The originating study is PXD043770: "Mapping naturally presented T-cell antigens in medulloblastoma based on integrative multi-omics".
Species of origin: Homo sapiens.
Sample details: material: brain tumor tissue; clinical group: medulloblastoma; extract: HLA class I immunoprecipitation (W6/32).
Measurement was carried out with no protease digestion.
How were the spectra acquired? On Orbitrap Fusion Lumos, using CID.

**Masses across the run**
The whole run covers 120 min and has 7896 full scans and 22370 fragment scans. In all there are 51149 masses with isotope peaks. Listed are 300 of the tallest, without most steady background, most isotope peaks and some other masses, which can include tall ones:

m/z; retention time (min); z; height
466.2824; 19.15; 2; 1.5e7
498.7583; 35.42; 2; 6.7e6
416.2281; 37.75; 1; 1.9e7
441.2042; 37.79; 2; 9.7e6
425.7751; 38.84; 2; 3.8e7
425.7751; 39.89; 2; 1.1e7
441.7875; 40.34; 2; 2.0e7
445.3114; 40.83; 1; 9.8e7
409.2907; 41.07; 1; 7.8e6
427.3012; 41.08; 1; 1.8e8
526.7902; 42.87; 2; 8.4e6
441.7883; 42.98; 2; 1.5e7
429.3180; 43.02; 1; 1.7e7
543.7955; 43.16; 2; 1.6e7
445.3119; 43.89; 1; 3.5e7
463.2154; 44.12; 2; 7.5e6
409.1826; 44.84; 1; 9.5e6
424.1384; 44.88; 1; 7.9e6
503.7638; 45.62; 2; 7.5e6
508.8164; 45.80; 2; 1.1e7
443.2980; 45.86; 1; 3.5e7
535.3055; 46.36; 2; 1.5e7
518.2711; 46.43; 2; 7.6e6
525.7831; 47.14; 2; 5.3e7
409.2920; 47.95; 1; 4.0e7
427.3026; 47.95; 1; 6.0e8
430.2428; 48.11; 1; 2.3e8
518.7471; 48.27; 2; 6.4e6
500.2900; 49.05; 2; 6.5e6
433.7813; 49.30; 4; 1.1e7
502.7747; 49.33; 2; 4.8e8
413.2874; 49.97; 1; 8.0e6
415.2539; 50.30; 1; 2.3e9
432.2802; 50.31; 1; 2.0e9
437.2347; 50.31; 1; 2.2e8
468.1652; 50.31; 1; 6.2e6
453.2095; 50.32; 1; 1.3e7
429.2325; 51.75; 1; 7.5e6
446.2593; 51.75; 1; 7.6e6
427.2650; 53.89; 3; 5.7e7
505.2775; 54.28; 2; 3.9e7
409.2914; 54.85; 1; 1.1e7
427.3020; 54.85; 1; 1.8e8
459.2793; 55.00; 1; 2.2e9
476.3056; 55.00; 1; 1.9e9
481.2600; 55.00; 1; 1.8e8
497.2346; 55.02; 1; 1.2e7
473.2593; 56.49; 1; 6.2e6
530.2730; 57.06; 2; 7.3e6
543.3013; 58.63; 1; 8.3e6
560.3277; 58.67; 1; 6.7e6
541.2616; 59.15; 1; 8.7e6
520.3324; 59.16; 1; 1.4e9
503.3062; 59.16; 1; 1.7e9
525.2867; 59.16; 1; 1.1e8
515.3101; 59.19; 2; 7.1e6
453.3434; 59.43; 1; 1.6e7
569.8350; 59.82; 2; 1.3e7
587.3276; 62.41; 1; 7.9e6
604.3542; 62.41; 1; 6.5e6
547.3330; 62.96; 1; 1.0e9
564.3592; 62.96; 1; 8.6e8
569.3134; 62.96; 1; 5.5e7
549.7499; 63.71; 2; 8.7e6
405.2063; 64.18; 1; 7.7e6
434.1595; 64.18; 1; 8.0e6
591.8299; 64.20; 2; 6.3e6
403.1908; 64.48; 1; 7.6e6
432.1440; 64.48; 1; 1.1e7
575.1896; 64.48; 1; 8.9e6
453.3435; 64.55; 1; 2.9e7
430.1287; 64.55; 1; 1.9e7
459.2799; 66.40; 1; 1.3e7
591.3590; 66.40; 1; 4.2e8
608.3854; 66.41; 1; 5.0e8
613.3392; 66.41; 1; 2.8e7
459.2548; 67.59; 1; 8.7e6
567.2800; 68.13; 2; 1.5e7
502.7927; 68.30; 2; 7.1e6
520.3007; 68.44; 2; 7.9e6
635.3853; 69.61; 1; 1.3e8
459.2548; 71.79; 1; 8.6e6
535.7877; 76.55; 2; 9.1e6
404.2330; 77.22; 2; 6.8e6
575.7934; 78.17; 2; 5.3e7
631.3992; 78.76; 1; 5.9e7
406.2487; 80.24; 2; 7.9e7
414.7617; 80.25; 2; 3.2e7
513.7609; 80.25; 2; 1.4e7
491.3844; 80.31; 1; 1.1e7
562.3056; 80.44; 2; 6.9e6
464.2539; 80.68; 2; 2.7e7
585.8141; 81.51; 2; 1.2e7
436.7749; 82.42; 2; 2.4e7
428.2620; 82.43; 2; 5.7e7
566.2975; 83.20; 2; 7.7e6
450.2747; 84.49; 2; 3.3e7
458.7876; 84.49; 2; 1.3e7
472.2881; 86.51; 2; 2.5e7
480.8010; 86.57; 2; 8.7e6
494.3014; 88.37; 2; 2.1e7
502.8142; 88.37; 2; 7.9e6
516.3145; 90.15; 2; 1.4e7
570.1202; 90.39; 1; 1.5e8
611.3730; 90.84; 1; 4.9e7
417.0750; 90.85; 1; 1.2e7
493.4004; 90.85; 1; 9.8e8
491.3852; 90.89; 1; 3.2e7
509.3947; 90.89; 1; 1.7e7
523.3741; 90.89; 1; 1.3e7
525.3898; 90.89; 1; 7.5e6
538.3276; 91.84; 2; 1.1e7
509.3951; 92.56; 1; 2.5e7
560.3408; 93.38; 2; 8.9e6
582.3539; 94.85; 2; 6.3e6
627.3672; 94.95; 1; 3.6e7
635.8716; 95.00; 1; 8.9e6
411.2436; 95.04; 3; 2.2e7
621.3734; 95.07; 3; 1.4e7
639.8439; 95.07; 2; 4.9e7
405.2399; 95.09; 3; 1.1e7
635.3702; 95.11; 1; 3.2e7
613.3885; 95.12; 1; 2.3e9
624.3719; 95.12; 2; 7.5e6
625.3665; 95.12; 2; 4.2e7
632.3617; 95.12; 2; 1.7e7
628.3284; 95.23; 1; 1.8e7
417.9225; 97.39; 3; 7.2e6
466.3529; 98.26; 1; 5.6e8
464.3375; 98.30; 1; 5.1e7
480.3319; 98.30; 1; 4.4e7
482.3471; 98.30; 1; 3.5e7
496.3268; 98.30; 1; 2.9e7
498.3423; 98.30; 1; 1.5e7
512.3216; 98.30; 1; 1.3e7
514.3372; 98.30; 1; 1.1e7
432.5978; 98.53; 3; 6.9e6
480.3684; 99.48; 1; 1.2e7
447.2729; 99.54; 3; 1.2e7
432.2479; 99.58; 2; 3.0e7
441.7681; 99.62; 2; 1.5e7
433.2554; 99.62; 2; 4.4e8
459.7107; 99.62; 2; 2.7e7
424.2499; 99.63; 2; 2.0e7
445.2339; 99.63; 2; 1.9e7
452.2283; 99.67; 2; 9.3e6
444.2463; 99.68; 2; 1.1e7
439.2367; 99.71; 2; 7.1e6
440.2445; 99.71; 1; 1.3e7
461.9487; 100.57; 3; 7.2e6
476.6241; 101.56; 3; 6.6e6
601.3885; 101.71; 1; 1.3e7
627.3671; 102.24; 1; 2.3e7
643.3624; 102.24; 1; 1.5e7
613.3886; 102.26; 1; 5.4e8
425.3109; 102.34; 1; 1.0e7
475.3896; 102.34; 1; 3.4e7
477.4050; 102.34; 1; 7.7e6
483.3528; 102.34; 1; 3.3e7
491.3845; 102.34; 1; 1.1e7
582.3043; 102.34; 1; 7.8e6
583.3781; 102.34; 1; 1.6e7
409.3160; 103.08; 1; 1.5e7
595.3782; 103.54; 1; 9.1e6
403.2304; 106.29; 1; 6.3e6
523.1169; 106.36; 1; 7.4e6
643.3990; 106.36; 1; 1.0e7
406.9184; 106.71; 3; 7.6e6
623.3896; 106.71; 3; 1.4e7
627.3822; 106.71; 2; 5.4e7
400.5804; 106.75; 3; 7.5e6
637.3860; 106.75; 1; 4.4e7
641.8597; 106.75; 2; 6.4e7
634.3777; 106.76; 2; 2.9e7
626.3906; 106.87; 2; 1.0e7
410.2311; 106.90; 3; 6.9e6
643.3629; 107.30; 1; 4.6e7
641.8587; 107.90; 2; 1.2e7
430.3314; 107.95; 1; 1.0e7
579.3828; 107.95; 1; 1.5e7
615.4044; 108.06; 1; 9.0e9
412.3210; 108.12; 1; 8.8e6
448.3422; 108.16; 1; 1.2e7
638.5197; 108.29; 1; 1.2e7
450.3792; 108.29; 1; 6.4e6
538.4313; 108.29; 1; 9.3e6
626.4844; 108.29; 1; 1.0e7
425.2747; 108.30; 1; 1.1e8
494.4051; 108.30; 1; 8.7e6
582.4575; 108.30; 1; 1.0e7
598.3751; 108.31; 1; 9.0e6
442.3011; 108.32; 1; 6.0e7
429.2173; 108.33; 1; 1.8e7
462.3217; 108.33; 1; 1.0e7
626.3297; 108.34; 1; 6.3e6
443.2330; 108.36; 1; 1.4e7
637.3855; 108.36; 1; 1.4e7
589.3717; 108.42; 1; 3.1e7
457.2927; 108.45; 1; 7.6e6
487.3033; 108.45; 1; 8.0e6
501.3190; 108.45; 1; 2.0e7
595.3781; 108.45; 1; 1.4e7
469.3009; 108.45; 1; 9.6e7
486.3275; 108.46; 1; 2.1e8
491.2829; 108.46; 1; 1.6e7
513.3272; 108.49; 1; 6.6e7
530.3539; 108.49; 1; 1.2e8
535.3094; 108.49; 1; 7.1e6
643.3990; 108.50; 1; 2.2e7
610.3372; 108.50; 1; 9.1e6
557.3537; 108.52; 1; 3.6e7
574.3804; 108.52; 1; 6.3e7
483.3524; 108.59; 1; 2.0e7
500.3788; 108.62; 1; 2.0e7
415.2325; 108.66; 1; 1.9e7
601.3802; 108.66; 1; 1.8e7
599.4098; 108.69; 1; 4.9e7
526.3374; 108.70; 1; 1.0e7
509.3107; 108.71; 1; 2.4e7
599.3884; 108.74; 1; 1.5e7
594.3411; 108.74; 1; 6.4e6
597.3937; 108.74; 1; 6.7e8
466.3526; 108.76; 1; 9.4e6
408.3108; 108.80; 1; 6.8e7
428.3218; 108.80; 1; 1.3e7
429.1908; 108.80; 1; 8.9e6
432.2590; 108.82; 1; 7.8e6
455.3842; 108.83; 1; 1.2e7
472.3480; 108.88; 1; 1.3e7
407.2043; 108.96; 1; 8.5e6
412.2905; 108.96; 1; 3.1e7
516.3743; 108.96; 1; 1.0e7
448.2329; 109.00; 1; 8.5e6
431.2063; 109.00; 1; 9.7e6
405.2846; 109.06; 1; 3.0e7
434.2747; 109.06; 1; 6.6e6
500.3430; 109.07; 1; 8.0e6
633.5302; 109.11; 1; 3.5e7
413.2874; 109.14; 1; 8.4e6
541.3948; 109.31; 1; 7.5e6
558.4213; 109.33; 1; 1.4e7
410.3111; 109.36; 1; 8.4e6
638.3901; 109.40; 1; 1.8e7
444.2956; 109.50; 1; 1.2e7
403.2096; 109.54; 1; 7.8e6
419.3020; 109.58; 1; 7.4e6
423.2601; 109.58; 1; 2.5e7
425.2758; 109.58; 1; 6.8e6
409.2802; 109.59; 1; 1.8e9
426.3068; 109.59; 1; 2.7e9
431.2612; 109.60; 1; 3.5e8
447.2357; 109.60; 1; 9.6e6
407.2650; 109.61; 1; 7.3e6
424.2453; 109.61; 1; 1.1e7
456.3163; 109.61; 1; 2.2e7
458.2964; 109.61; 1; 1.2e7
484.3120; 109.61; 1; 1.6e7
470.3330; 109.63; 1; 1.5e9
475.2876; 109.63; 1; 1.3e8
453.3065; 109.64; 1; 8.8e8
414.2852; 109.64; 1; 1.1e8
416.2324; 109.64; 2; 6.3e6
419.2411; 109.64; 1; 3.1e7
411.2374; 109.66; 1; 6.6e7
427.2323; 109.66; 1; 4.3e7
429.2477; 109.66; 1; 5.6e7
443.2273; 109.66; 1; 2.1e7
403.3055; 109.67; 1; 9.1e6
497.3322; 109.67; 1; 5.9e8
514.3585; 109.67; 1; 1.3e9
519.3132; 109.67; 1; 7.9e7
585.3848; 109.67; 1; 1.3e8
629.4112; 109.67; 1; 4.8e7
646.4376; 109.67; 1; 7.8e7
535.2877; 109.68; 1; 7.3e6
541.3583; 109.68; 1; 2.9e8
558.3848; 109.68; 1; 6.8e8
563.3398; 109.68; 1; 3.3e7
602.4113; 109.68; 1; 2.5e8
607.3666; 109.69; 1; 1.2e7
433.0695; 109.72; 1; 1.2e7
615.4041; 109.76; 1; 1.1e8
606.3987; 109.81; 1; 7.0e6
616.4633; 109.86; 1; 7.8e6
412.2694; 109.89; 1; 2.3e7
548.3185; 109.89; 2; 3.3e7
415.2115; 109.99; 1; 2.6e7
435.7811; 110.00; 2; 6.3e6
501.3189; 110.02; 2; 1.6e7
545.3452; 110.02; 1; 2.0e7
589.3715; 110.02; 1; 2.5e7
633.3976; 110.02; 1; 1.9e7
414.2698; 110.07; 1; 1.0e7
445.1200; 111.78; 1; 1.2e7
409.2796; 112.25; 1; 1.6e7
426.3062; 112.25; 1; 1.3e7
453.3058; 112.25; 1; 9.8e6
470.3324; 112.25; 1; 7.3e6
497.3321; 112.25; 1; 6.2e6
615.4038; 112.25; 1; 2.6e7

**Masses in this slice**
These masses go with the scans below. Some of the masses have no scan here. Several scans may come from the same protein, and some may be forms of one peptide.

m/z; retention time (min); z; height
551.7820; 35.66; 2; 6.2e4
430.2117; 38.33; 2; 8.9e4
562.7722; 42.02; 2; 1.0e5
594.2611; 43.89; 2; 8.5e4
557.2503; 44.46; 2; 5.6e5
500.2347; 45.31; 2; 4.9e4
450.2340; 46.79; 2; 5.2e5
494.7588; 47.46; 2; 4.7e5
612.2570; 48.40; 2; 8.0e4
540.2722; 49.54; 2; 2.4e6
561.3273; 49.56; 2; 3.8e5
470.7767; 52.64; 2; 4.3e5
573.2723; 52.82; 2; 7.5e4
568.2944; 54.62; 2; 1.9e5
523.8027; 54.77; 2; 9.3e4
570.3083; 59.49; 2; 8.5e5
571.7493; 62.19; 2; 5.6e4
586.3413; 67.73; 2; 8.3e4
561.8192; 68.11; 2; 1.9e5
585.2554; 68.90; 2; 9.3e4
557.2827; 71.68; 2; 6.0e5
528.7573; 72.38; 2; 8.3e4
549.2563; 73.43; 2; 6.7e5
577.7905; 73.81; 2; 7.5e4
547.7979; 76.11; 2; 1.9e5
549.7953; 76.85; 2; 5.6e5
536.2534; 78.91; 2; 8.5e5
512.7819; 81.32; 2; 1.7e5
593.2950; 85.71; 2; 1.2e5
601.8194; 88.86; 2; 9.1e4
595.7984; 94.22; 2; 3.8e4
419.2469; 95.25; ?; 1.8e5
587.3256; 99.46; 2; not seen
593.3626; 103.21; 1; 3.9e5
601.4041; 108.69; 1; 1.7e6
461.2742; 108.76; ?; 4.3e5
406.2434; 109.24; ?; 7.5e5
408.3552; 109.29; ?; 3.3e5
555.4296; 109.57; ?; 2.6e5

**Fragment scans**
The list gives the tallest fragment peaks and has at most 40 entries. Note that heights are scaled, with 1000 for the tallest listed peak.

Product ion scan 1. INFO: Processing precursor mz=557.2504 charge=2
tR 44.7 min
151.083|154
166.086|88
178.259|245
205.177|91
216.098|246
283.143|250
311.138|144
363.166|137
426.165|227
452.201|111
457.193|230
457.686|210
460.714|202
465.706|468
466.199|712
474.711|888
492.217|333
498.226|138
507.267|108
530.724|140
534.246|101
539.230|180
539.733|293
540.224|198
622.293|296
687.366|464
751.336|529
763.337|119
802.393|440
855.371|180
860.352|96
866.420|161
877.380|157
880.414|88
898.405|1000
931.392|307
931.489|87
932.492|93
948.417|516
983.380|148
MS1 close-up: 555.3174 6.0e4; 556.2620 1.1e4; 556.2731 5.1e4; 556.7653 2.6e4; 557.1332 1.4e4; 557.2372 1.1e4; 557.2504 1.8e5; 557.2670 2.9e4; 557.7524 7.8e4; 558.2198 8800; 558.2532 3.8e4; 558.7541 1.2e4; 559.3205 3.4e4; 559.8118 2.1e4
ID: TNFEDRNAF
P(correct): 99%
Also possible: none close
From: Cytoplasmic FMR1-interacting protein 1 (CYFIP1, Q7L576) (or a close relative)
Peak assignments: y(1) (166.086), y(4) (507.267), y(5) (622.293), y(6) (751.336), y(7) (898.405), b(2) (216.098), b(3) (363.166), b(6) (763.337), b(7) (877.380), b(8) (948.417), b(8)++ (474.711), b(7)-NH3 (860.352), b(8)-NH3 (931.392), b(8)-H2O++ (465.706), b(8)-NH3++ (466.199)

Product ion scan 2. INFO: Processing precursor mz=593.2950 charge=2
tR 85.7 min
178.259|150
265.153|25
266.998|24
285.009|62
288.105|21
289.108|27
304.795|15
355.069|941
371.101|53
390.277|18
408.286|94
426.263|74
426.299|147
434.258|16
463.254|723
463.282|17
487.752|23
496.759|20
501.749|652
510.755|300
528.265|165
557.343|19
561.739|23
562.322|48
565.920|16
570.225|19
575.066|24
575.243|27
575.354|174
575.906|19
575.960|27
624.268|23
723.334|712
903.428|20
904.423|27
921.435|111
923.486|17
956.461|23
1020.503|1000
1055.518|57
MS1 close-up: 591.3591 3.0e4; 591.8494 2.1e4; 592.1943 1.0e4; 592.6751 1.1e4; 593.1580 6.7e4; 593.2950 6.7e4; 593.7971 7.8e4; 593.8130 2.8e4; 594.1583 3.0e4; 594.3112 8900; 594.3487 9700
ID: FPSEYVPTVF
P(correct): 90%
Also possible: none close
From: Cell division control protein 42 homolog (CDC42, P60953)
Peak assignments: y(2) (265.153), y(4) (463.254), y(5) (562.322), b(5) (624.268), b(6) (723.334), b(8) (921.435), b(9) (1020.503), b(8)-H2O (903.428)

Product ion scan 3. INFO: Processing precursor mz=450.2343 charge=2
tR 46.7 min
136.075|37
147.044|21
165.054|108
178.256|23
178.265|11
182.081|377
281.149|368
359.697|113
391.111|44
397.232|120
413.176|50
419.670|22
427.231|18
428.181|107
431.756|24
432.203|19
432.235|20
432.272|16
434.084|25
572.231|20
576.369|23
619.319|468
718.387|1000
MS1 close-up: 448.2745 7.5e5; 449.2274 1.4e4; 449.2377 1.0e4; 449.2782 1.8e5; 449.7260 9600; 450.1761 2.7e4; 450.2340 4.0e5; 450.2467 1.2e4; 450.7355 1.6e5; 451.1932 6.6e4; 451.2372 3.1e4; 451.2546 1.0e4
ID: DPVHAVVY
P(correct): 65%
Also possible: something else (prob. 35%)
From: Protein transport protein Sec61 subunit alpha isoform 1 (SEC61A1, P61619), if the peptide is right
Peak assignments: y(1) (182.081), y(2) (281.149), b(6) (619.319), b(7) (718.387), b(7)++ (359.697), imm Y (136.075)

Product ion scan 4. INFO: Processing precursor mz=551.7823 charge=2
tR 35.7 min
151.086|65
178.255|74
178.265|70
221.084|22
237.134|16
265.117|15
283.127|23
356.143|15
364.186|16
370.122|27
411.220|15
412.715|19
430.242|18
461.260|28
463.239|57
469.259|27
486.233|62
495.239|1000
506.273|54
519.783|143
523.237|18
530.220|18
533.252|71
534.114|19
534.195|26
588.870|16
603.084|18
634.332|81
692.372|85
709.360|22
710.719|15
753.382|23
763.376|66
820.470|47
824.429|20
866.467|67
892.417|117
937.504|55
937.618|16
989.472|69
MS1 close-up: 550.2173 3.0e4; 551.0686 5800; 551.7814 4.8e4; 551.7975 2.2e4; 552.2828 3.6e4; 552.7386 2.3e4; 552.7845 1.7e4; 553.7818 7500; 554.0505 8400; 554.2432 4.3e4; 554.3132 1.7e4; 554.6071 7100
ID: IPEEQRIAM(ox)
P(correct): 99%
Also possible: none close
From: E3 ubiquitin-protein ligase RNF123 (RNF123, Q5XPI4)
Peak assignments: y(4) (506.273), y(5) (634.332), y(6) (763.376), y(7) (892.417), y(8) (989.472), y(8)++ (495.239), b(6) (753.382), b(7) (866.467), b(8) (937.504), b(8)++ (469.259), y(8)-CH4SO++ (463.239), y(8)-H2O++ (486.233), prec-CH4SO++ (519.783), internal PEE (356.143)

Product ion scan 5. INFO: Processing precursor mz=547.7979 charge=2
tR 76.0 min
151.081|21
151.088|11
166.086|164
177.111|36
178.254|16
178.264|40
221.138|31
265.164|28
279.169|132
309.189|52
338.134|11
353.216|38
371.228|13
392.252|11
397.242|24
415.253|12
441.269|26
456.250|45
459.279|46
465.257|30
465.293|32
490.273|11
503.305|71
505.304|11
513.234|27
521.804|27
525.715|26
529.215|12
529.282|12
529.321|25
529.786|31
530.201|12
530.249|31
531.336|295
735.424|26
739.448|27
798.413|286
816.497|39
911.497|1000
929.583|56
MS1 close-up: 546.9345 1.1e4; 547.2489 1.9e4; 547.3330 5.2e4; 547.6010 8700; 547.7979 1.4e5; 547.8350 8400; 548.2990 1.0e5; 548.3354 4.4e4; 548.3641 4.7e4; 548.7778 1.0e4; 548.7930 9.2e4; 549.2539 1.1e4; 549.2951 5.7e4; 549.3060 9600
ID: EPEPHILLF
P(correct): 99%
Also possible: none close
From: Cyclin-dependent kinases regulatory subunit 2 (CKS2, P33552) (or a close relative)
Peak assignments: y(1) (166.086), y(2) (279.169), y(3) (392.252), y(6) (739.448), b(8)++ (465.257), b(3)-H2O (338.134), b(7)-H2O (798.413), b(8)-H2O (911.497), b(8)-H2O++ (456.250)

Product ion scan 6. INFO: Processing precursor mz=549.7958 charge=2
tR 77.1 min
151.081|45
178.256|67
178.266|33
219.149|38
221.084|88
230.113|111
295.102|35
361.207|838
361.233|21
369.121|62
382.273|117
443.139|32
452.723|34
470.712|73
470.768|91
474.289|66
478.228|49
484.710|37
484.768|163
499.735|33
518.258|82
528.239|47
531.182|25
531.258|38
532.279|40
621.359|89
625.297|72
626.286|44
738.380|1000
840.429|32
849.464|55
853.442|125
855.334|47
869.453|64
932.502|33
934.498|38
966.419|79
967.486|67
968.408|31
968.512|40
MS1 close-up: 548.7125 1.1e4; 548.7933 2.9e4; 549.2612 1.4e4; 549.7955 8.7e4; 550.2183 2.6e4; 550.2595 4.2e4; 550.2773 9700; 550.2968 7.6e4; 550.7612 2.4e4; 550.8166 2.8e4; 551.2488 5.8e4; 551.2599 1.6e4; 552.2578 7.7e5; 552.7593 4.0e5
ID: VYSQFITQL
P(correct): 99%
Also possible: none close
From: DNA repair protein RAD50 (RAD50, Q92878)
Peak assignments: y(3) (361.207), y(4) (474.289), y(5) (621.359), b(4) (478.228), b(5) (625.297), b(6) (738.380), b(8) (967.486), internal TQ (230.113)

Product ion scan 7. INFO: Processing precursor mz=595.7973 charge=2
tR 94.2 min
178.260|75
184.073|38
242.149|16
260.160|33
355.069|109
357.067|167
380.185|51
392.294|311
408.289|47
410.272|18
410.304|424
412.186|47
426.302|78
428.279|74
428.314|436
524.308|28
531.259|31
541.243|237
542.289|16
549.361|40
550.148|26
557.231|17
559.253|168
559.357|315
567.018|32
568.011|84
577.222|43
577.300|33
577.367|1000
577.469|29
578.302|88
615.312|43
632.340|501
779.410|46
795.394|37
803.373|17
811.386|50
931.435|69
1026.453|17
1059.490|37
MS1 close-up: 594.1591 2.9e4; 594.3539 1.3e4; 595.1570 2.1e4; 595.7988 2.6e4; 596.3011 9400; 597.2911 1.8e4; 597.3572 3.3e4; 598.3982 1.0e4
ID: FYTFPFQQL
P(correct): 99%
Also possible: none close
From: G/T mismatch-specific thymine DNA glycosylase (TDG, Q13569)
Peak assignments: y(2) (260.160), y(5) (632.340), y(6) (779.410), b(3) (412.186), b(4) (559.253), b(6) (803.373), b(7) (931.435), b(8) (1059.490), y(2)-H2O (242.149), y(5)-NH3 (615.312), b(4)-H2O (541.243), a(4) (531.259)

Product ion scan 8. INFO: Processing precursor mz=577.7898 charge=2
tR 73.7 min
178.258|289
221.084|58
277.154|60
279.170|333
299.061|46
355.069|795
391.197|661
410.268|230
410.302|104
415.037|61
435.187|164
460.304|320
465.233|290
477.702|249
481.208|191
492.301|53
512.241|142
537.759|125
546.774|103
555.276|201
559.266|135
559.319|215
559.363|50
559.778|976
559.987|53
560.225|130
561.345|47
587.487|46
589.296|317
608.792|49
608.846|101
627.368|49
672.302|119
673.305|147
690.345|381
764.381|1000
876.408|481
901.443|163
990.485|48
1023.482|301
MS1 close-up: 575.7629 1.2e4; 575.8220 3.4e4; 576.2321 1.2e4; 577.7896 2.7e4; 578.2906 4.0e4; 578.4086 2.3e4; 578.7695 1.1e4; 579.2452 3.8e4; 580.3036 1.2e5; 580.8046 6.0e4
ID: IYNPTTGEFL
P(correct): 99%
Also possible: none close
From: Sodium/potassium-transporting ATPase subunit beta-3 (ATP1B3, P54709)
Peak assignments: y(2) (279.170), y(4) (465.233), y(7) (764.381), b(2) (277.154), b(3) (391.197), b(5) (589.296), b(6) (690.345), b(8) (876.408), b(9) (1023.482), internal TGEF (435.187)

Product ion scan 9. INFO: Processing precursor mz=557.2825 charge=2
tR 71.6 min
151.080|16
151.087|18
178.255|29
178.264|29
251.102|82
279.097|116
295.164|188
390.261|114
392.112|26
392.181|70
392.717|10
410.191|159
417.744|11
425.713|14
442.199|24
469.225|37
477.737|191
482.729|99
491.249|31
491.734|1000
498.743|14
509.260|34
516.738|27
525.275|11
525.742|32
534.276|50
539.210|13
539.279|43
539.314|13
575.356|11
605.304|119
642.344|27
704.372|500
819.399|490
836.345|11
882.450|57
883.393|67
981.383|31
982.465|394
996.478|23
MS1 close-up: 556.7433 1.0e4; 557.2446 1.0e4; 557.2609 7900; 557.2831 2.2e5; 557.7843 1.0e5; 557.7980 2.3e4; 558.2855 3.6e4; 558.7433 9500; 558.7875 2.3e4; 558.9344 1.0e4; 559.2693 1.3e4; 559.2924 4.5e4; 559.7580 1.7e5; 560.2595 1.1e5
ID: RYGDLVDYL
P(correct): 99%
Also possible: none close
From: Platelet-derived growth factor receptor beta (PDGFRB, P09619)
Peak assignments: y(2) (295.164), y(3) (410.191), y(4) (509.260), b(5) (605.304), b(6) (704.372), b(7) (819.399), b(8) (982.465), b(8)++ (491.734), y(3)-H2O (392.181), y(4)-H2O (491.249), b(8)-H2O++ (482.729), internal DY-CO (251.102), internal DY (279.097)

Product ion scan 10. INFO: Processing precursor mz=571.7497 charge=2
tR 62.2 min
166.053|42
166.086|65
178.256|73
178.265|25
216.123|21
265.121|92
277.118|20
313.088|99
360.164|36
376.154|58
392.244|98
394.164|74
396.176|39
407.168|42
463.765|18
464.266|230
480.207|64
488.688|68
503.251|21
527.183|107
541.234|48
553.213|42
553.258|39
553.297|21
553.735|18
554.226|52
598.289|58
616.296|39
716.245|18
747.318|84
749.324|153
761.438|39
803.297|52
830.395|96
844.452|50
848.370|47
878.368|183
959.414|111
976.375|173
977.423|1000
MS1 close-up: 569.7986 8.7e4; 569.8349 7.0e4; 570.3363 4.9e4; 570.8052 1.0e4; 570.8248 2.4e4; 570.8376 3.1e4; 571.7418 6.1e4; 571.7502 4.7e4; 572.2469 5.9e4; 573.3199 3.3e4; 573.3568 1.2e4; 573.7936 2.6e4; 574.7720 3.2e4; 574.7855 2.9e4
ID: M(ox)IIEDETEF
P(correct): 95%
Also possible: none close
From: Cap-specific mRNA (nucleoside-2'-O-)-methyltransferase 1 (CMTR1, Q8N1G2)
Peak assignments: y(1) (166.086), y(3) (396.176), b(4) (503.251), b(6) (747.318), b(7) (848.370), b(8) (977.423), y(2)-H2O (277.118), b(8)-H2O (959.414)
Another precursor seems to contribute: FPDQNFEVM(ox), charge 2, m/z 571.74; its peaks: y(1) (166.053), y(2) (265.121), y(3) (394.164), y(4) (541.234), b(6) (749.324), b(7) (878.368)

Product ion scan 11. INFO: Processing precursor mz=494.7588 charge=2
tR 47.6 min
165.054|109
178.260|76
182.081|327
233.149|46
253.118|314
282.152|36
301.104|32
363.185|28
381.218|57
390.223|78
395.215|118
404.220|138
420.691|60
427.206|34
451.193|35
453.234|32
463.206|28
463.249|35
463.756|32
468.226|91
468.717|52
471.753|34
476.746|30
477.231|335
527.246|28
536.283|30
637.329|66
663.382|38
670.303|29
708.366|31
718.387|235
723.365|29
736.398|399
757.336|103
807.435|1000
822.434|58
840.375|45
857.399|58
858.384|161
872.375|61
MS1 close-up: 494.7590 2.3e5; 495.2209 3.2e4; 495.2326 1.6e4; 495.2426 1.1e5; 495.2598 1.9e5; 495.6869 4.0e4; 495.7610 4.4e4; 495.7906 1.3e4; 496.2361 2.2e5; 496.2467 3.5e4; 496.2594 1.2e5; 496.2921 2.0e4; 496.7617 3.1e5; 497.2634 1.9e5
ID: AVHDITVAY
P(correct): 99%
Also possible: none close
From: Lysocardiolipin acyltransferase 1 (LCLAT1, Q6UWP7)
Peak assignments: y(1) (182.081), y(2) (253.118), y(4) (453.234), b(5) (536.283), b(6) (637.329), b(7) (736.398), b(8) (807.435), b(8)++ (404.220), b(7)-H2O (718.387), b(8)-H2O++ (395.215)

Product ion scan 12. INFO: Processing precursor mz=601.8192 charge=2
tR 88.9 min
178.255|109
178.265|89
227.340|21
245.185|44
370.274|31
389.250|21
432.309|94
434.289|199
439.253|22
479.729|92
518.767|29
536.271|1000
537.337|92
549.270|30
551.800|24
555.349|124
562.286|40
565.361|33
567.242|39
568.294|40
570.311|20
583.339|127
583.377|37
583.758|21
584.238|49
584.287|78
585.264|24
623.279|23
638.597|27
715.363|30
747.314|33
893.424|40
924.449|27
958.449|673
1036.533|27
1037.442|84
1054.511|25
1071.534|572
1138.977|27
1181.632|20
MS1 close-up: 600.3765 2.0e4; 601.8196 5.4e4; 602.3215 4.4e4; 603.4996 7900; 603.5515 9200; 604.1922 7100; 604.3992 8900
ID: LPVEEFNELL
P(correct): 99%
Also possible: none close
From: Endoplasmic reticulum membrane sensor NFE2L1 (NFE2L1, Q14494)
Peak assignments: y(2) (245.185), y(7) (893.424), b(4) (439.253), b(5) (568.294), b(6) (715.363), b(8) (958.449), b(9) (1071.534), b(9)-NH3 (1054.511)

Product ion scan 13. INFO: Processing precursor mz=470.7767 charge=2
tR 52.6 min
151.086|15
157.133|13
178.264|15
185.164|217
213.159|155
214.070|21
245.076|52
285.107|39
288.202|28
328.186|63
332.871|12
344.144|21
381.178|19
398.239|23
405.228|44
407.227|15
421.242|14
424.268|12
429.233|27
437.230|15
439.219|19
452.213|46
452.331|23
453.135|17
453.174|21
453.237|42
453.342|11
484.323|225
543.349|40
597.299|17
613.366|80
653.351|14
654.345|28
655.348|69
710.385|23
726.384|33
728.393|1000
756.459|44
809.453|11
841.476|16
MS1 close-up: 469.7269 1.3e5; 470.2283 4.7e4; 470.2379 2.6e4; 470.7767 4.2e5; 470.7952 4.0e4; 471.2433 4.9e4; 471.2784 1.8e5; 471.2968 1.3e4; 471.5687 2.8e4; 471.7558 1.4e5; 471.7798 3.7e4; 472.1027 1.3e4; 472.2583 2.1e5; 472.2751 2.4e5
ID: VIDEPVRL
P(correct): 99%
Also possible: none close
From: Proliferation marker protein Ki-67 (MKI67, P46013)
Peak assignments: y(2) (288.202), y(4) (484.323), y(5) (613.366), y(6) (728.393), y(7) (841.476), y(7)++ (421.242), b(2) (213.159), b(3) (328.186), b(6) (653.351), b(7) (809.453), b(7)++ (405.228), y(6)-H2O (710.385), b(4)-H2O (439.219), a(2) (185.164), internal DE (245.076)

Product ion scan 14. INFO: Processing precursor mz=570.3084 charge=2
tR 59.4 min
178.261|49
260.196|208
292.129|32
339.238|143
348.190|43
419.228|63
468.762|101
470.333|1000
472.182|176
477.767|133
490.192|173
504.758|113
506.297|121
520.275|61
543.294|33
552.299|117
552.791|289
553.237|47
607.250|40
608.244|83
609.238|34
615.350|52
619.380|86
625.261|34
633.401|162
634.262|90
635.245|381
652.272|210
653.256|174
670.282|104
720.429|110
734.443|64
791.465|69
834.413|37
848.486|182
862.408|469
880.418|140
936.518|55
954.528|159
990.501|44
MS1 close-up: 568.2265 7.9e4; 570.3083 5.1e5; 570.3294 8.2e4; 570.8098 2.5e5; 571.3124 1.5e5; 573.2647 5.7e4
ID: QYNTYPIKL
P(correct): 99%
Also possible: none close
From: Protein transport protein Sec61 subunit alpha isoform 1 (SEC61A1, P61619)
Peak assignments: y(2) (260.196), y(4) (470.333), y(5) (633.401), y(6) (734.443), y(7) (848.486), b(2) (292.129), b(5) (670.282), b(7) (880.418), b(8)++ (504.758), b(4)-NH3 (490.192), b(5)-H2O (652.272), b(5)-NH3 (653.256), b(7)-H2O (862.408), b(8)-H2O (990.501), internal PIK (339.238)

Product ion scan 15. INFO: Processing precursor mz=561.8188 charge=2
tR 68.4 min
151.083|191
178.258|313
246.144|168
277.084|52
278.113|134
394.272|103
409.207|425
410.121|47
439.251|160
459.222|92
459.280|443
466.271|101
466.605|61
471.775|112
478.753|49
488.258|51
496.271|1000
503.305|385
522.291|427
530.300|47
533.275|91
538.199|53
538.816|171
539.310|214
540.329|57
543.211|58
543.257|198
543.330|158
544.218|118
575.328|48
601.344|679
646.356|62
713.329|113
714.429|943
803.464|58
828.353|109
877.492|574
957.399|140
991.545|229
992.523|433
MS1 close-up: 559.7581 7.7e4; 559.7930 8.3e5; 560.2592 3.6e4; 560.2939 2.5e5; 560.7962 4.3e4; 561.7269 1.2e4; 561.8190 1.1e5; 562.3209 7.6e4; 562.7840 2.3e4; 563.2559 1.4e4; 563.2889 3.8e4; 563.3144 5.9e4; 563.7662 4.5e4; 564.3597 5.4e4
ID: RYPAIIYNI
P(correct): 99%
Also possible: none close
From: Solute carrier family 35 member B1 (SLC35B1, P78383)
Peak assignments: y(2) (246.144), y(3) (409.207), y(4) (522.291), y(7) (803.464), b(4) (488.258), b(5) (601.344), b(6) (714.429), b(7) (877.492), b(7)++ (439.251), b(8)++ (496.271), internal YN (278.113)

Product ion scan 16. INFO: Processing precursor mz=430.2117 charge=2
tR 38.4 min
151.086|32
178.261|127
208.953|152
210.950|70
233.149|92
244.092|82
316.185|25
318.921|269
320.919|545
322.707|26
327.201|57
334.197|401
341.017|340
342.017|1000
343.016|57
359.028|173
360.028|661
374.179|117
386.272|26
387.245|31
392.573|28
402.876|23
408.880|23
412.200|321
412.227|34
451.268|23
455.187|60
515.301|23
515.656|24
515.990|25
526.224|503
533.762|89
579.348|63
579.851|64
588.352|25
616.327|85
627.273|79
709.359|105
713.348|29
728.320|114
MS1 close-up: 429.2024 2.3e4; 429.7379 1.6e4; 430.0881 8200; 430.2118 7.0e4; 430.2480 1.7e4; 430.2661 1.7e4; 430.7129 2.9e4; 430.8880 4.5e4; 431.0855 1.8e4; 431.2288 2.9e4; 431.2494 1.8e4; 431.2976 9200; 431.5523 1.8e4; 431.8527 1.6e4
ID: GADPNATTL
P(correct): 99%
Also possible: none close
From: Ankyrin repeat and SOCS box protein 3 (ASB3, Q9Y575)
Peak assignments: y(2) (233.149), y(3) (334.197), y(6) (616.327), b(3) (244.092), b(5) (455.187), b(6) (526.224), b(7) (627.273), b(8) (728.320), y(3)-H2O (316.185), y(7)-H2O (713.348)

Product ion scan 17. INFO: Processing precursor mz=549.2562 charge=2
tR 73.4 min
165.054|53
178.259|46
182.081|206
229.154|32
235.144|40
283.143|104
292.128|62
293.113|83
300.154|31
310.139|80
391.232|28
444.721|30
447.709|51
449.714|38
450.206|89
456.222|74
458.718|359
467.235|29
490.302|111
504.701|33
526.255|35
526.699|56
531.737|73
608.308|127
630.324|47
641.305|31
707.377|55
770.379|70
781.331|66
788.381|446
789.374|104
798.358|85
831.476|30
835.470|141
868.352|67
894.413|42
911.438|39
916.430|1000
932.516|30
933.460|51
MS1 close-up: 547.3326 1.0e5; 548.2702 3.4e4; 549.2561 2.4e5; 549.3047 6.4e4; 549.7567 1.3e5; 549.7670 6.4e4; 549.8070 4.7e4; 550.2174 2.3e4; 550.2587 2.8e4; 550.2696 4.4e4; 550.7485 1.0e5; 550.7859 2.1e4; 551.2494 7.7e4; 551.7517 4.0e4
ID: DALGHFFQY
P(correct): 99%
Also possible: none close
From: E3 SUMO-protein ligase PIAS3 (PIAS3, Q9Y6X2)
Peak assignments: y(1) (182.081), y(2) (310.139), y(6) (798.358), y(7) (911.438), y(7)++ (456.222), b(3) (300.154), b(6) (641.305), b(8) (916.430), b(8)++ (458.718), y(2)-H2O (292.128), y(2)-NH3 (293.113), y(6)-NH3 (781.331), y(7)-NH3 (894.413), y(7)-NH3++ (447.709), b(8)-H2O++ (449.714), b(8)-NH3++ (450.206)
Another precursor seems to contribute: VYKVPPFTF, charge 2, m/z 549.31; its peaks: b(3) (391.232), b(4) (490.302), y(5) (608.308), y(6) (707.377), b(7) (831.476), y(7) (835.470), b(8) (932.516)

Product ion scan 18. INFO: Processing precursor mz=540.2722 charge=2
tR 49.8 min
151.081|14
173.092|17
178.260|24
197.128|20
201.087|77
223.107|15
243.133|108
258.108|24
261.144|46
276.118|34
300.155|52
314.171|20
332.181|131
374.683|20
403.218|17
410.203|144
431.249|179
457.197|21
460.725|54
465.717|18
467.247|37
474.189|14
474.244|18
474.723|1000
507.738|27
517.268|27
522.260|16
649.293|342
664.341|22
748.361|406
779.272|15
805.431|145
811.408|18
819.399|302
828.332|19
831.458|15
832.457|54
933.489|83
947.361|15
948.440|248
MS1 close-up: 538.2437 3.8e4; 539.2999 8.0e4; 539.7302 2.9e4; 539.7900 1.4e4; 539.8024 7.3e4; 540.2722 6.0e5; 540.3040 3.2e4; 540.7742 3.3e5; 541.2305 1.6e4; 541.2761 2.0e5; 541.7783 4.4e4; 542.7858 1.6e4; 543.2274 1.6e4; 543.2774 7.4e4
ID: HPEEGVVAEL
P(correct): 90%
Also possible: none close
From: CKLF-like MARVEL transmembrane domain-containing protein 5 (CMTM5, Q96DZ9)
Peak assignments: y(2) (261.144), y(3) (332.181), y(4) (431.249), b(6) (649.293), b(7) (748.361), b(7)++ (374.683), b(8) (819.399), b(8)++ (410.203), b(9) (948.440), b(9)++ (474.723), y(2)-H2O (243.133), y(3)-H2O (314.171), b(9)-H2O++ (465.717), internal AE-CO (173.092), internal AE (201.087), internal VAE (300.155)

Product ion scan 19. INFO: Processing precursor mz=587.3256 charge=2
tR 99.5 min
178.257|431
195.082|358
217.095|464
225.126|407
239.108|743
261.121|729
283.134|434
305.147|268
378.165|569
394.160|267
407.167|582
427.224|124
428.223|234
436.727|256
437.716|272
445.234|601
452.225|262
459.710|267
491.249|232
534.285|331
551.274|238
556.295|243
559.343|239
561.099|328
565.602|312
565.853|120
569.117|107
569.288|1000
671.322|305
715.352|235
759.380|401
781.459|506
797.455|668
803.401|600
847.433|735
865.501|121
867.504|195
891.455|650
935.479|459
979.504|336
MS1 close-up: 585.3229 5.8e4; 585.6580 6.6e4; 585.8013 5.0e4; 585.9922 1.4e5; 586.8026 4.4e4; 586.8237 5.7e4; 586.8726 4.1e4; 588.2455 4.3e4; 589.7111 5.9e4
ID: not identified

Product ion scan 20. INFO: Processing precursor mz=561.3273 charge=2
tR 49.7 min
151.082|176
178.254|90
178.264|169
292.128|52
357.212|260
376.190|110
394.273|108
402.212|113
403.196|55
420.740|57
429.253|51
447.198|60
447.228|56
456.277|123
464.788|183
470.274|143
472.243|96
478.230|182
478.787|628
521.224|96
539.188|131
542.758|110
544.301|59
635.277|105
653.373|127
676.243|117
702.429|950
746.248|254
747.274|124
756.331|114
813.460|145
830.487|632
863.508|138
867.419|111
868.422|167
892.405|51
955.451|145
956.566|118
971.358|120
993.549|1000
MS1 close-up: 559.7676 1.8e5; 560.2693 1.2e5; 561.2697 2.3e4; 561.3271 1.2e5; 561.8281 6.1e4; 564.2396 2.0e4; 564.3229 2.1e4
ID: KYQPRIAVF
P(correct): 99%
Also possible: none close
From: G/T mismatch-specific thymine DNA glycosylase (TDG, Q13569)
Peak assignments: y(6) (702.429), y(7) (830.487), y(8) (993.549), b(7)++ (429.253), b(8) (956.566), b(8)++ (478.787), y(7)-NH3 (813.460), b(3)-H2O (402.212), b(3)-NH3 (403.196), b(7)-NH3++ (420.740), b(8)-NH3++ (470.274), internal YQ (292.128)

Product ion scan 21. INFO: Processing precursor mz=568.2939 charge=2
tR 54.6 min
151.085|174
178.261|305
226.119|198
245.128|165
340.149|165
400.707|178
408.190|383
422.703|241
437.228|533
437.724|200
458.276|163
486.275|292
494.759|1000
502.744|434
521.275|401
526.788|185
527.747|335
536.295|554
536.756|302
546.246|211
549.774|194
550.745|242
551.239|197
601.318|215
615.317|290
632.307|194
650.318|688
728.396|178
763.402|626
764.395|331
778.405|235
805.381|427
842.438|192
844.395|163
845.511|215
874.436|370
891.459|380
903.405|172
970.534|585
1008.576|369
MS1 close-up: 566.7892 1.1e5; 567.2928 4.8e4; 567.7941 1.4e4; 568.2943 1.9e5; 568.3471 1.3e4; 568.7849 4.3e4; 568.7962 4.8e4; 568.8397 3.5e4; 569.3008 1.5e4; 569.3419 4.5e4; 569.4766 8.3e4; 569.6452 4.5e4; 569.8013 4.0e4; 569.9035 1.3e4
ID: FPQIEINKM(ox)
P(correct): 99%
Also possible: none close
From: DnaJ homolog subfamily C member 11 (DNAJC11, Q9NVH1)
Peak assignments: y(3) (408.190), y(4) (521.275), y(5) (650.318), y(6) (763.402), y(7) (891.459), y(8)++ (494.759), b(2) (245.128), b(4) (486.275), b(5) (615.317), b(6) (728.396), b(7) (842.438), b(8) (970.534), y(5)-H2O (632.307), y(7)-NH3 (874.436), y(7)-H2O++ (437.228), y(7)-NH3++ (437.724), a(4) (458.276), prec-CH4SO++ (536.295), internal PQ (226.119)

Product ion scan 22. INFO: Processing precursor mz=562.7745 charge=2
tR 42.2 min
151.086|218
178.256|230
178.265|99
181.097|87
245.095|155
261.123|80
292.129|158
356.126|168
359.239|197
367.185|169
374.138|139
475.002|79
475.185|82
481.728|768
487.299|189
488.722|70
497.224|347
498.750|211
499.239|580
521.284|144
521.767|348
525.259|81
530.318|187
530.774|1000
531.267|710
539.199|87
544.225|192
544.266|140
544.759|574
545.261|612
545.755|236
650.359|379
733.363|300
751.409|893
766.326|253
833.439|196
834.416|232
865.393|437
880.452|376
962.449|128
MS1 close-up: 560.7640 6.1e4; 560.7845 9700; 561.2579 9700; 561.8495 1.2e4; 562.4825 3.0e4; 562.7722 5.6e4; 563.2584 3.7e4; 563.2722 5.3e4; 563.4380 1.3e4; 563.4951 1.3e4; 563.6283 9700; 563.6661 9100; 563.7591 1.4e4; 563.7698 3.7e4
ID: M(ox)PETYQARL
P(correct): 99%
Also possible: none close
From: Ribonuclease H2 subunit A (RNASEH2A, O75792)
Peak assignments: y(3) (359.239), y(4) (487.299), y(5) (650.359), y(6) (751.409), y(7) (880.452), b(2) (245.095), b(3) (374.138), b(4) (475.185), b(8)++ (497.224), b(2)-CH4SO (181.097), b(3)-H2O (356.126), prec-CH4SO++ (530.774)

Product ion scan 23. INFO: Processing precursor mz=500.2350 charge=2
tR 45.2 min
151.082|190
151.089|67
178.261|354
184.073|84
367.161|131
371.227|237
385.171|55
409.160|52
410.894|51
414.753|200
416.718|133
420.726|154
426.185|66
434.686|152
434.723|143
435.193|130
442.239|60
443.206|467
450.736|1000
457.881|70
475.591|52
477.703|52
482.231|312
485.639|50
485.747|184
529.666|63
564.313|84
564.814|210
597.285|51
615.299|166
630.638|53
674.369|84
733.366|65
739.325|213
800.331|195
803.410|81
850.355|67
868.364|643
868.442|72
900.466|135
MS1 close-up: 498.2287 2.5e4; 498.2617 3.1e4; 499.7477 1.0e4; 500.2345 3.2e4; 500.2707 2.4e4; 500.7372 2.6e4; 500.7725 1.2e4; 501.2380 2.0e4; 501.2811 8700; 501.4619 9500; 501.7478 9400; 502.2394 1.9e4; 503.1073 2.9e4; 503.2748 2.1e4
ID: EPASPEQEL
P(correct): 99%
Also possible: none close
From: Proliferation marker protein Ki-67 (MKI67, P46013)
Peak assignments: y(5) (615.299), b(4) (385.171), b(5) (482.231), b(7) (739.325), b(8) (868.364), y(5)-H2O (597.285), b(4)-H2O (367.161), b(8)-H2O (850.355)

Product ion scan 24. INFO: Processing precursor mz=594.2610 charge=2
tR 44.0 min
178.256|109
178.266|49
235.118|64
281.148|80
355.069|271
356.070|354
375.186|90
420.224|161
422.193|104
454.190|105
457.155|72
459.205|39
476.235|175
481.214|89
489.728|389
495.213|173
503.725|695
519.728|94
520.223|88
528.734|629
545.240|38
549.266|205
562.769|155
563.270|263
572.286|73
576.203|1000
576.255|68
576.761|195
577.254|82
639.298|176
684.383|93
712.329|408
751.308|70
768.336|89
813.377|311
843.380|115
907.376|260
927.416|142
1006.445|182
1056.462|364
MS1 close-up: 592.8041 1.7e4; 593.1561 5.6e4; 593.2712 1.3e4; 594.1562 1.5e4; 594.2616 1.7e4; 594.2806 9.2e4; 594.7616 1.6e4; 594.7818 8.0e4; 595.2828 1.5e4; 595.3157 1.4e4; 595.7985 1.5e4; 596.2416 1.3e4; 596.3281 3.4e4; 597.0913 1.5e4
ID: YPAHM(ox)YQVY
P(correct): 35%
Also possible: something else (prob. 65%)
From: Class E basic helix-loop-helix protein 40 (BHLHE40, O14503), if the peptide is right
Peak assignments: y(2) (281.148), y(7) (927.416), b(4)++ (235.118), b(7) (907.376), b(7)++ (454.190), b(8) (1006.445), b(8)++ (503.725), b(7)-CH4SO (843.380), b(8)-NH3++ (495.213)
Another precursor seems to contribute: KYQEYTNEL, charge 2, m/z 594.28; its peaks: y(3) (375.186), b(3) (420.224), y(4) (476.235), b(4) (549.266), y(5) (639.298), b(5) (712.329), y(6) (768.336), b(6) (813.377), b(8) (1056.462)

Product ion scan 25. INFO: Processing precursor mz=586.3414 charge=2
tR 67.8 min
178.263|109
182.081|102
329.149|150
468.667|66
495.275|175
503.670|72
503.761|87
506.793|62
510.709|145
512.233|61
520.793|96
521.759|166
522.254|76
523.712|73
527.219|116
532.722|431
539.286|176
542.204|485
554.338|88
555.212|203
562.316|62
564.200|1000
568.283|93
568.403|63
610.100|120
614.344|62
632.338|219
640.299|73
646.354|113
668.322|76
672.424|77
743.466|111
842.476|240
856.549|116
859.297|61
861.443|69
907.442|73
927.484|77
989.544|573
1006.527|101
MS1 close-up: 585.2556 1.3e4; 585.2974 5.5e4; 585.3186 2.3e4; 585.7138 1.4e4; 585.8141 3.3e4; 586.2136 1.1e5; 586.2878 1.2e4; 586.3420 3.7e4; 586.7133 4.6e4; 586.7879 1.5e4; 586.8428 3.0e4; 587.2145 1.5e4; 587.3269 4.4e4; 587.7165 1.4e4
ID: M(ox)PALALKGELL
P(correct): 90%
Also possible: none close
From: Platelet-derived growth factor receptor beta (PDGFRB, P09619)
Peak assignments: y(6) (672.424), y(7) (743.466), y(8) (856.549), b(9) (927.484), b(10)++ (520.793), prec-CH4SO++ (554.338)
Another precursor seems to contribute: KVFQEPLFY, charge 2, m/z 585.81; its peaks: y(1) (182.081), y(2) (329.149), y(4) (539.286), b(5) (632.338), b(7) (842.476), b(8) (989.544)

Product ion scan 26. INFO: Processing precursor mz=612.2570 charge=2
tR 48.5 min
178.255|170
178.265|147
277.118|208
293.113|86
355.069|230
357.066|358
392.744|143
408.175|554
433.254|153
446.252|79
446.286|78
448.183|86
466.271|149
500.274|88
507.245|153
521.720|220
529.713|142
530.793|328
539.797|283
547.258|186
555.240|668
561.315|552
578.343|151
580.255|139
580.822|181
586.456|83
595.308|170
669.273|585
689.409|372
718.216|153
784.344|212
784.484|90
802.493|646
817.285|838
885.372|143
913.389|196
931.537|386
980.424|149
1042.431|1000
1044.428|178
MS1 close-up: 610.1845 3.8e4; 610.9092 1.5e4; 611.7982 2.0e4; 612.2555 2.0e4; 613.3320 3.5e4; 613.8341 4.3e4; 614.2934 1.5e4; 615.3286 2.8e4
ID: NPDDITQEEY
P(correct): 90%
Also possible: none close
From: Heat shock protein HSP 90-beta (HSP90AB1, P08238)
Peak assignments: y(5) (669.273), b(5) (555.240), b(7) (784.344), b(8) (913.389), b(9) (1042.431), y(2)-H2O (293.113)

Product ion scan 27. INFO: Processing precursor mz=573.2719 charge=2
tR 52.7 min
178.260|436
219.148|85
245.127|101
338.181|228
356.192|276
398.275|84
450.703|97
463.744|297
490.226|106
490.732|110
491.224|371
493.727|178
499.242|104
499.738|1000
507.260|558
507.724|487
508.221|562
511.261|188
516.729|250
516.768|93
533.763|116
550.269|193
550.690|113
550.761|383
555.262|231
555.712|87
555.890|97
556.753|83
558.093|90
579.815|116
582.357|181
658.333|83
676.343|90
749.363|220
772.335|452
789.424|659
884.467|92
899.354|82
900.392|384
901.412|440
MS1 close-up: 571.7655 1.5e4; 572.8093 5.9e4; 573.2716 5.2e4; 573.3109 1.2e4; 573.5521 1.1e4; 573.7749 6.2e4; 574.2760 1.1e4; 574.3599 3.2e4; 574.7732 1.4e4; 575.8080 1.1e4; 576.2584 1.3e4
ID: FPENFHQNL
P(correct): 99%
Also possible: none close
From: COMM domain-containing protein 9 (COMMD9, Q9P000)
Peak assignments: y(4) (511.261), y(5) (658.333), y(7) (901.412), y(8)++ (499.738), b(2) (245.127), b(6) (772.335), b(7) (900.392), b(7)++ (450.703), b(8)++ (507.724), y(8)-H2O++ (490.732), y(8)-NH3++ (491.224), b(8)++ M+1 (508.221)
Another precursor seems to contribute: RYQDIIHSI, charge 2, m/z 572.81; its peaks: y(3) (356.192), y(5) (582.357), b(5) (676.343), b(6) (789.424)

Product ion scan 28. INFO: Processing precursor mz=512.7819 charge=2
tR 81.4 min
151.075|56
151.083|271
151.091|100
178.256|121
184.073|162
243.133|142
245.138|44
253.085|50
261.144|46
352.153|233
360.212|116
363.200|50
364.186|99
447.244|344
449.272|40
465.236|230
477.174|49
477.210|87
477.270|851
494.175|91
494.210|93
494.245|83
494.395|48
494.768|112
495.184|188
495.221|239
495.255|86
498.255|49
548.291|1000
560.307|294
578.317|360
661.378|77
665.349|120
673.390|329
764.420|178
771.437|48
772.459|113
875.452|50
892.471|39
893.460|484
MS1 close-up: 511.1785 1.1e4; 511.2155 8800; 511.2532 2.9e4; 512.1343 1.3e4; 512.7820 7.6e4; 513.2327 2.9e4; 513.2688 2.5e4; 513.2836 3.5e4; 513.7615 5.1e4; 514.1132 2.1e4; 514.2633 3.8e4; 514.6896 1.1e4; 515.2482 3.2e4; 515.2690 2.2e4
ID: SYLITSVEL
P(correct): 99%
Also possible: none close
From: Long-chain-fatty-acid--CoA ligase 4 (ACSL4, O60488)
Peak assignments: y(2) (261.144), y(3) (360.212), y(4) (447.244), y(5) (548.291), y(6) (661.378), b(3) (364.186), b(4) (477.270), b(5) (578.317), b(6) (665.349), b(7) (764.420), b(8) (893.460), y(2)-H2O (243.133), b(5)-H2O (560.307), b(8)-H2O (875.452), a(4) (449.272)

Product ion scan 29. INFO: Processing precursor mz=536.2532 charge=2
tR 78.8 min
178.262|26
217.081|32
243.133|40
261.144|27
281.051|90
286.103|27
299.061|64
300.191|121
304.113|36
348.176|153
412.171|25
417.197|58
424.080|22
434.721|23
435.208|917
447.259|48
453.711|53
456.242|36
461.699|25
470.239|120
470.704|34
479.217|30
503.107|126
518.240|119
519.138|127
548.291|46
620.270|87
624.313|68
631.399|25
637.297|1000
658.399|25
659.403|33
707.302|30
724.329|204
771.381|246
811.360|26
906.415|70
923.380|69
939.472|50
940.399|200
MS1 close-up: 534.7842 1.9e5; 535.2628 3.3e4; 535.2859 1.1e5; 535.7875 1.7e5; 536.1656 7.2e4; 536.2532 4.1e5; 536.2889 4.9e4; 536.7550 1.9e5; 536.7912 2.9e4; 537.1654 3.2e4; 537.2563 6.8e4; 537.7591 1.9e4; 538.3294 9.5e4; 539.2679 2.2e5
ID: FFDNISSEL
P(correct): 99%
Also possible: none close
From: Protein LSM14 homolog B (LSM14B, Q9BX40)
Peak assignments: y(2) (261.144), y(3) (348.176), y(4) (435.208), y(5) (548.291), b(5) (637.297), b(6) (724.329), b(7) (811.360), b(8) (940.399), y(2)-H2O (243.133), y(4)-H2O (417.197), y(8)-H2O (906.415), b(5)-NH3 (620.270), b(6)-NH3 (707.302), b(8)-NH3 (923.380), internal SE (217.081), internal SSE-H2O (286.103), internal SSE (304.113)

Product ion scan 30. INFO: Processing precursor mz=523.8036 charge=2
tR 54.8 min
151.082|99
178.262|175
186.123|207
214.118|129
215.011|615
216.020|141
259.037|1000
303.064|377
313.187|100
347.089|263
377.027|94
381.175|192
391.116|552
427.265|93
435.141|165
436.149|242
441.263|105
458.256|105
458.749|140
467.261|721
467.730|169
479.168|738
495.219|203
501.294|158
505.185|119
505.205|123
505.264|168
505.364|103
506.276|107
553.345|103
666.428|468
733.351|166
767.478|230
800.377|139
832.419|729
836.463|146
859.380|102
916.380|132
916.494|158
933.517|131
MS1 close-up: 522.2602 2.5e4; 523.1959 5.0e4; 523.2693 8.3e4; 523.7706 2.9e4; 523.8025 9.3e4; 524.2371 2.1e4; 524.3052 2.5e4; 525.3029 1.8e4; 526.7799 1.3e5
ID: IPSRVITNF
P(correct): 99%
Also possible: none close
From: Protein-glutamine gamma-glutamyltransferase E (TGM3, Q08188)
Peak assignments: y(3) (381.175), y(7) (836.463), y(8) (933.517), y(8)++ (467.261), b(5) (553.345), b(6) (666.428), b(7) (767.478), b(8)++ (441.263), y(8)-NH3 (916.494), y(8)-H2O++ (458.256), y(8)-NH3++ (458.749)

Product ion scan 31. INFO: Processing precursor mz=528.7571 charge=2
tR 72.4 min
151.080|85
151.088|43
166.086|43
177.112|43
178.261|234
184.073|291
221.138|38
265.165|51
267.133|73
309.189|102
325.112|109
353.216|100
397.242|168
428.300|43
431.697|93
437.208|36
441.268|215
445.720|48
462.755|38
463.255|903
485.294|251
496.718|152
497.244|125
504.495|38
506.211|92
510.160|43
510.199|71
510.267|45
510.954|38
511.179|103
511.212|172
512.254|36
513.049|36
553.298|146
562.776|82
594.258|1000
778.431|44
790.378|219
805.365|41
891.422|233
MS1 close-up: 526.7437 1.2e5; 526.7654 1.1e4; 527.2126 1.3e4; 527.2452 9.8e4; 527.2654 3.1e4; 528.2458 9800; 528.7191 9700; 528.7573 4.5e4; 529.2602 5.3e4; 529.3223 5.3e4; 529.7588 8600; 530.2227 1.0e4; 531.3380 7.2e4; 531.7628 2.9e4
ID: IFEGM(ox)PVTF
P(correct): 85%
Also possible: PFSFDPVTF (prob. 5%)
From: Palladin (PALLD, Q8WX93)
Peak assignments, assuming the first: y(1) (166.086), y(2) (267.133), y(4) (463.255), b(5) (594.258), b(7) (790.378), b(8) (891.422)

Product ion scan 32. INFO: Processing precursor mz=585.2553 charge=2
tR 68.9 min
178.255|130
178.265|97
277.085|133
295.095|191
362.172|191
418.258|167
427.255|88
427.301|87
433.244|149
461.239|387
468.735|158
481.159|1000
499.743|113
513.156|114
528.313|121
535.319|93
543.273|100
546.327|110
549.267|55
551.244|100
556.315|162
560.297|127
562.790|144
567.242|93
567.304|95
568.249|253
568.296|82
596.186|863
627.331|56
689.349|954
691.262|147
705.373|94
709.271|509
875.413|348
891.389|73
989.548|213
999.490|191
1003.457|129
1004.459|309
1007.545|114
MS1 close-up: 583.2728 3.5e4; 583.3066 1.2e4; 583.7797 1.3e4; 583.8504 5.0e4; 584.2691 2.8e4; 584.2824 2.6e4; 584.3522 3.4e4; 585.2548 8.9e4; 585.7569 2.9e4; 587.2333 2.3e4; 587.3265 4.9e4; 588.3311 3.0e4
ID: VFDVLDGEEM(ox)
P(correct): 99%
Also possible: none close
From: Cap-specific mRNA (nucleoside-2'-O-)-methyltransferase 1 (CMTR1, Q8N1G2)
Peak assignments: y(2) (295.095), y(4) (481.159), y(5) (596.186), y(6) (709.271), b(3) (362.172), b(4) (461.239), b(6) (689.349), b(8) (875.413), b(9) (1004.459), y(2)-H2O (277.085), y(6)-H2O (691.262), b(5)-H2O (556.315), a(4) (433.244)

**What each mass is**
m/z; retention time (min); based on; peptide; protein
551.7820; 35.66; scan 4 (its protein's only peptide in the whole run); IPEEQRIAM(ox); RNF123 (rests on one peptide)
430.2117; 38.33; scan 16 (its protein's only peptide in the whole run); GADPNATTL; ASB3 (rests on one peptide)
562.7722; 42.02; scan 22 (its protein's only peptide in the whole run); M(ox)PETYQARL; RNASEH2A (rests on one peptide)
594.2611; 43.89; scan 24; YPAHM(ox)YQVY (only a guess); BHLHE40, if the peptide is right
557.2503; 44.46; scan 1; TNFEDRNAF; CYFIP1 (or a close relative)
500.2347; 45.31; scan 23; EPASPEQEL; MKI67
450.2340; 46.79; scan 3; DPVHAVVY (uncertain); SEC61A1, if the peptide is right
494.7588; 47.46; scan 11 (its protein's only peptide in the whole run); AVHDITVAY; LCLAT1 (rests on one peptide)
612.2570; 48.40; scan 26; NPDDITQEEY; HSP90AB1
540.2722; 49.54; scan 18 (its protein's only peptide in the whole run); HPEEGVVAEL; CMTM5 (rests on one peptide)
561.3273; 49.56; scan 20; KYQPRIAVF; TDG
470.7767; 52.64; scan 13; VIDEPVRL; MKI67
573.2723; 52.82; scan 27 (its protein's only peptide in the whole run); FPENFHQNL; COMMD9 (rests on one peptide)
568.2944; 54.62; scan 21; FPQIEINKM(ox); DNAJC11
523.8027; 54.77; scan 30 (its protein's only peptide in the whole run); IPSRVITNF; TGM3 (rests on one peptide)
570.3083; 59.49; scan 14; QYNTYPIKL; SEC61A1
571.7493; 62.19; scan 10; M(ox)IIEDETEF; CMTR1
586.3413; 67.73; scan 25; M(ox)PALALKGELL; PDGFRB
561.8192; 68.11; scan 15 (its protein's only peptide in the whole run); RYPAIIYNI; SLC35B1 (rests on one peptide)
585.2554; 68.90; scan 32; VFDVLDGEEM(ox); CMTR1
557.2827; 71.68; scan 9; RYGDLVDYL; PDGFRB
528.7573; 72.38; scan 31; IFEGM(ox)PVTF; PALLD
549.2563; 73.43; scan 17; DALGHFFQY; PIAS3
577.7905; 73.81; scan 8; IYNPTTGEFL; ATP1B3
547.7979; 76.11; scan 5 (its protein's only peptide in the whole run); EPEPHILLF; CKS2 (or a close relative) (rests on one peptide)
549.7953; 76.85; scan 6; VYSQFITQL; RAD50
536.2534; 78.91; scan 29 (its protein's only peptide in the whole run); FFDNISSEL; LSM14B (rests on one peptide)
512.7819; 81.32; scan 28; SYLITSVEL; ACSL4
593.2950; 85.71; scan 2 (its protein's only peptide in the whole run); FPSEYVPTVF; CDC42 (rests on one peptide)
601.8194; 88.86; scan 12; LPVEEFNELL; NFE2L1
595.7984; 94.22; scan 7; FYTFPFQQL; TDG
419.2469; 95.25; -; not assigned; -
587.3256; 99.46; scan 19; not assigned; -
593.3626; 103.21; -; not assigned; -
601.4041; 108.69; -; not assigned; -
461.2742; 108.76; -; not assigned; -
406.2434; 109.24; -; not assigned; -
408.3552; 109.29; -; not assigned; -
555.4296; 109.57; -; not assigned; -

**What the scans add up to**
- Scans 7 and 20: 2 peptides of G/T mismatch-specific thymine DNA glycosylase (TDG, Q13569). These scans cover residues 17-25 and 221-229 of its 410 residues.
- Scans 9 and 25: 2 peptides of Platelet-derived growth factor receptor beta (PDGFRB, P09619). These scans cover residues 7-17 and 685-693 of its 1106 residues.
- Scans 10 and 32: 2 peptides of Cap-specific mRNA (nucleoside-2'-O-)-methyltransferase 1 (CMTR1, Q8N1G2). These scans cover residues 182-190 and 205-214 of its 835 residues.
- Scans 13 and 23: 2 peptides of Proliferation marker protein Ki-67 (MKI67, P46013). These scans cover residues 75-82 and 305-313 of its 3256 residues.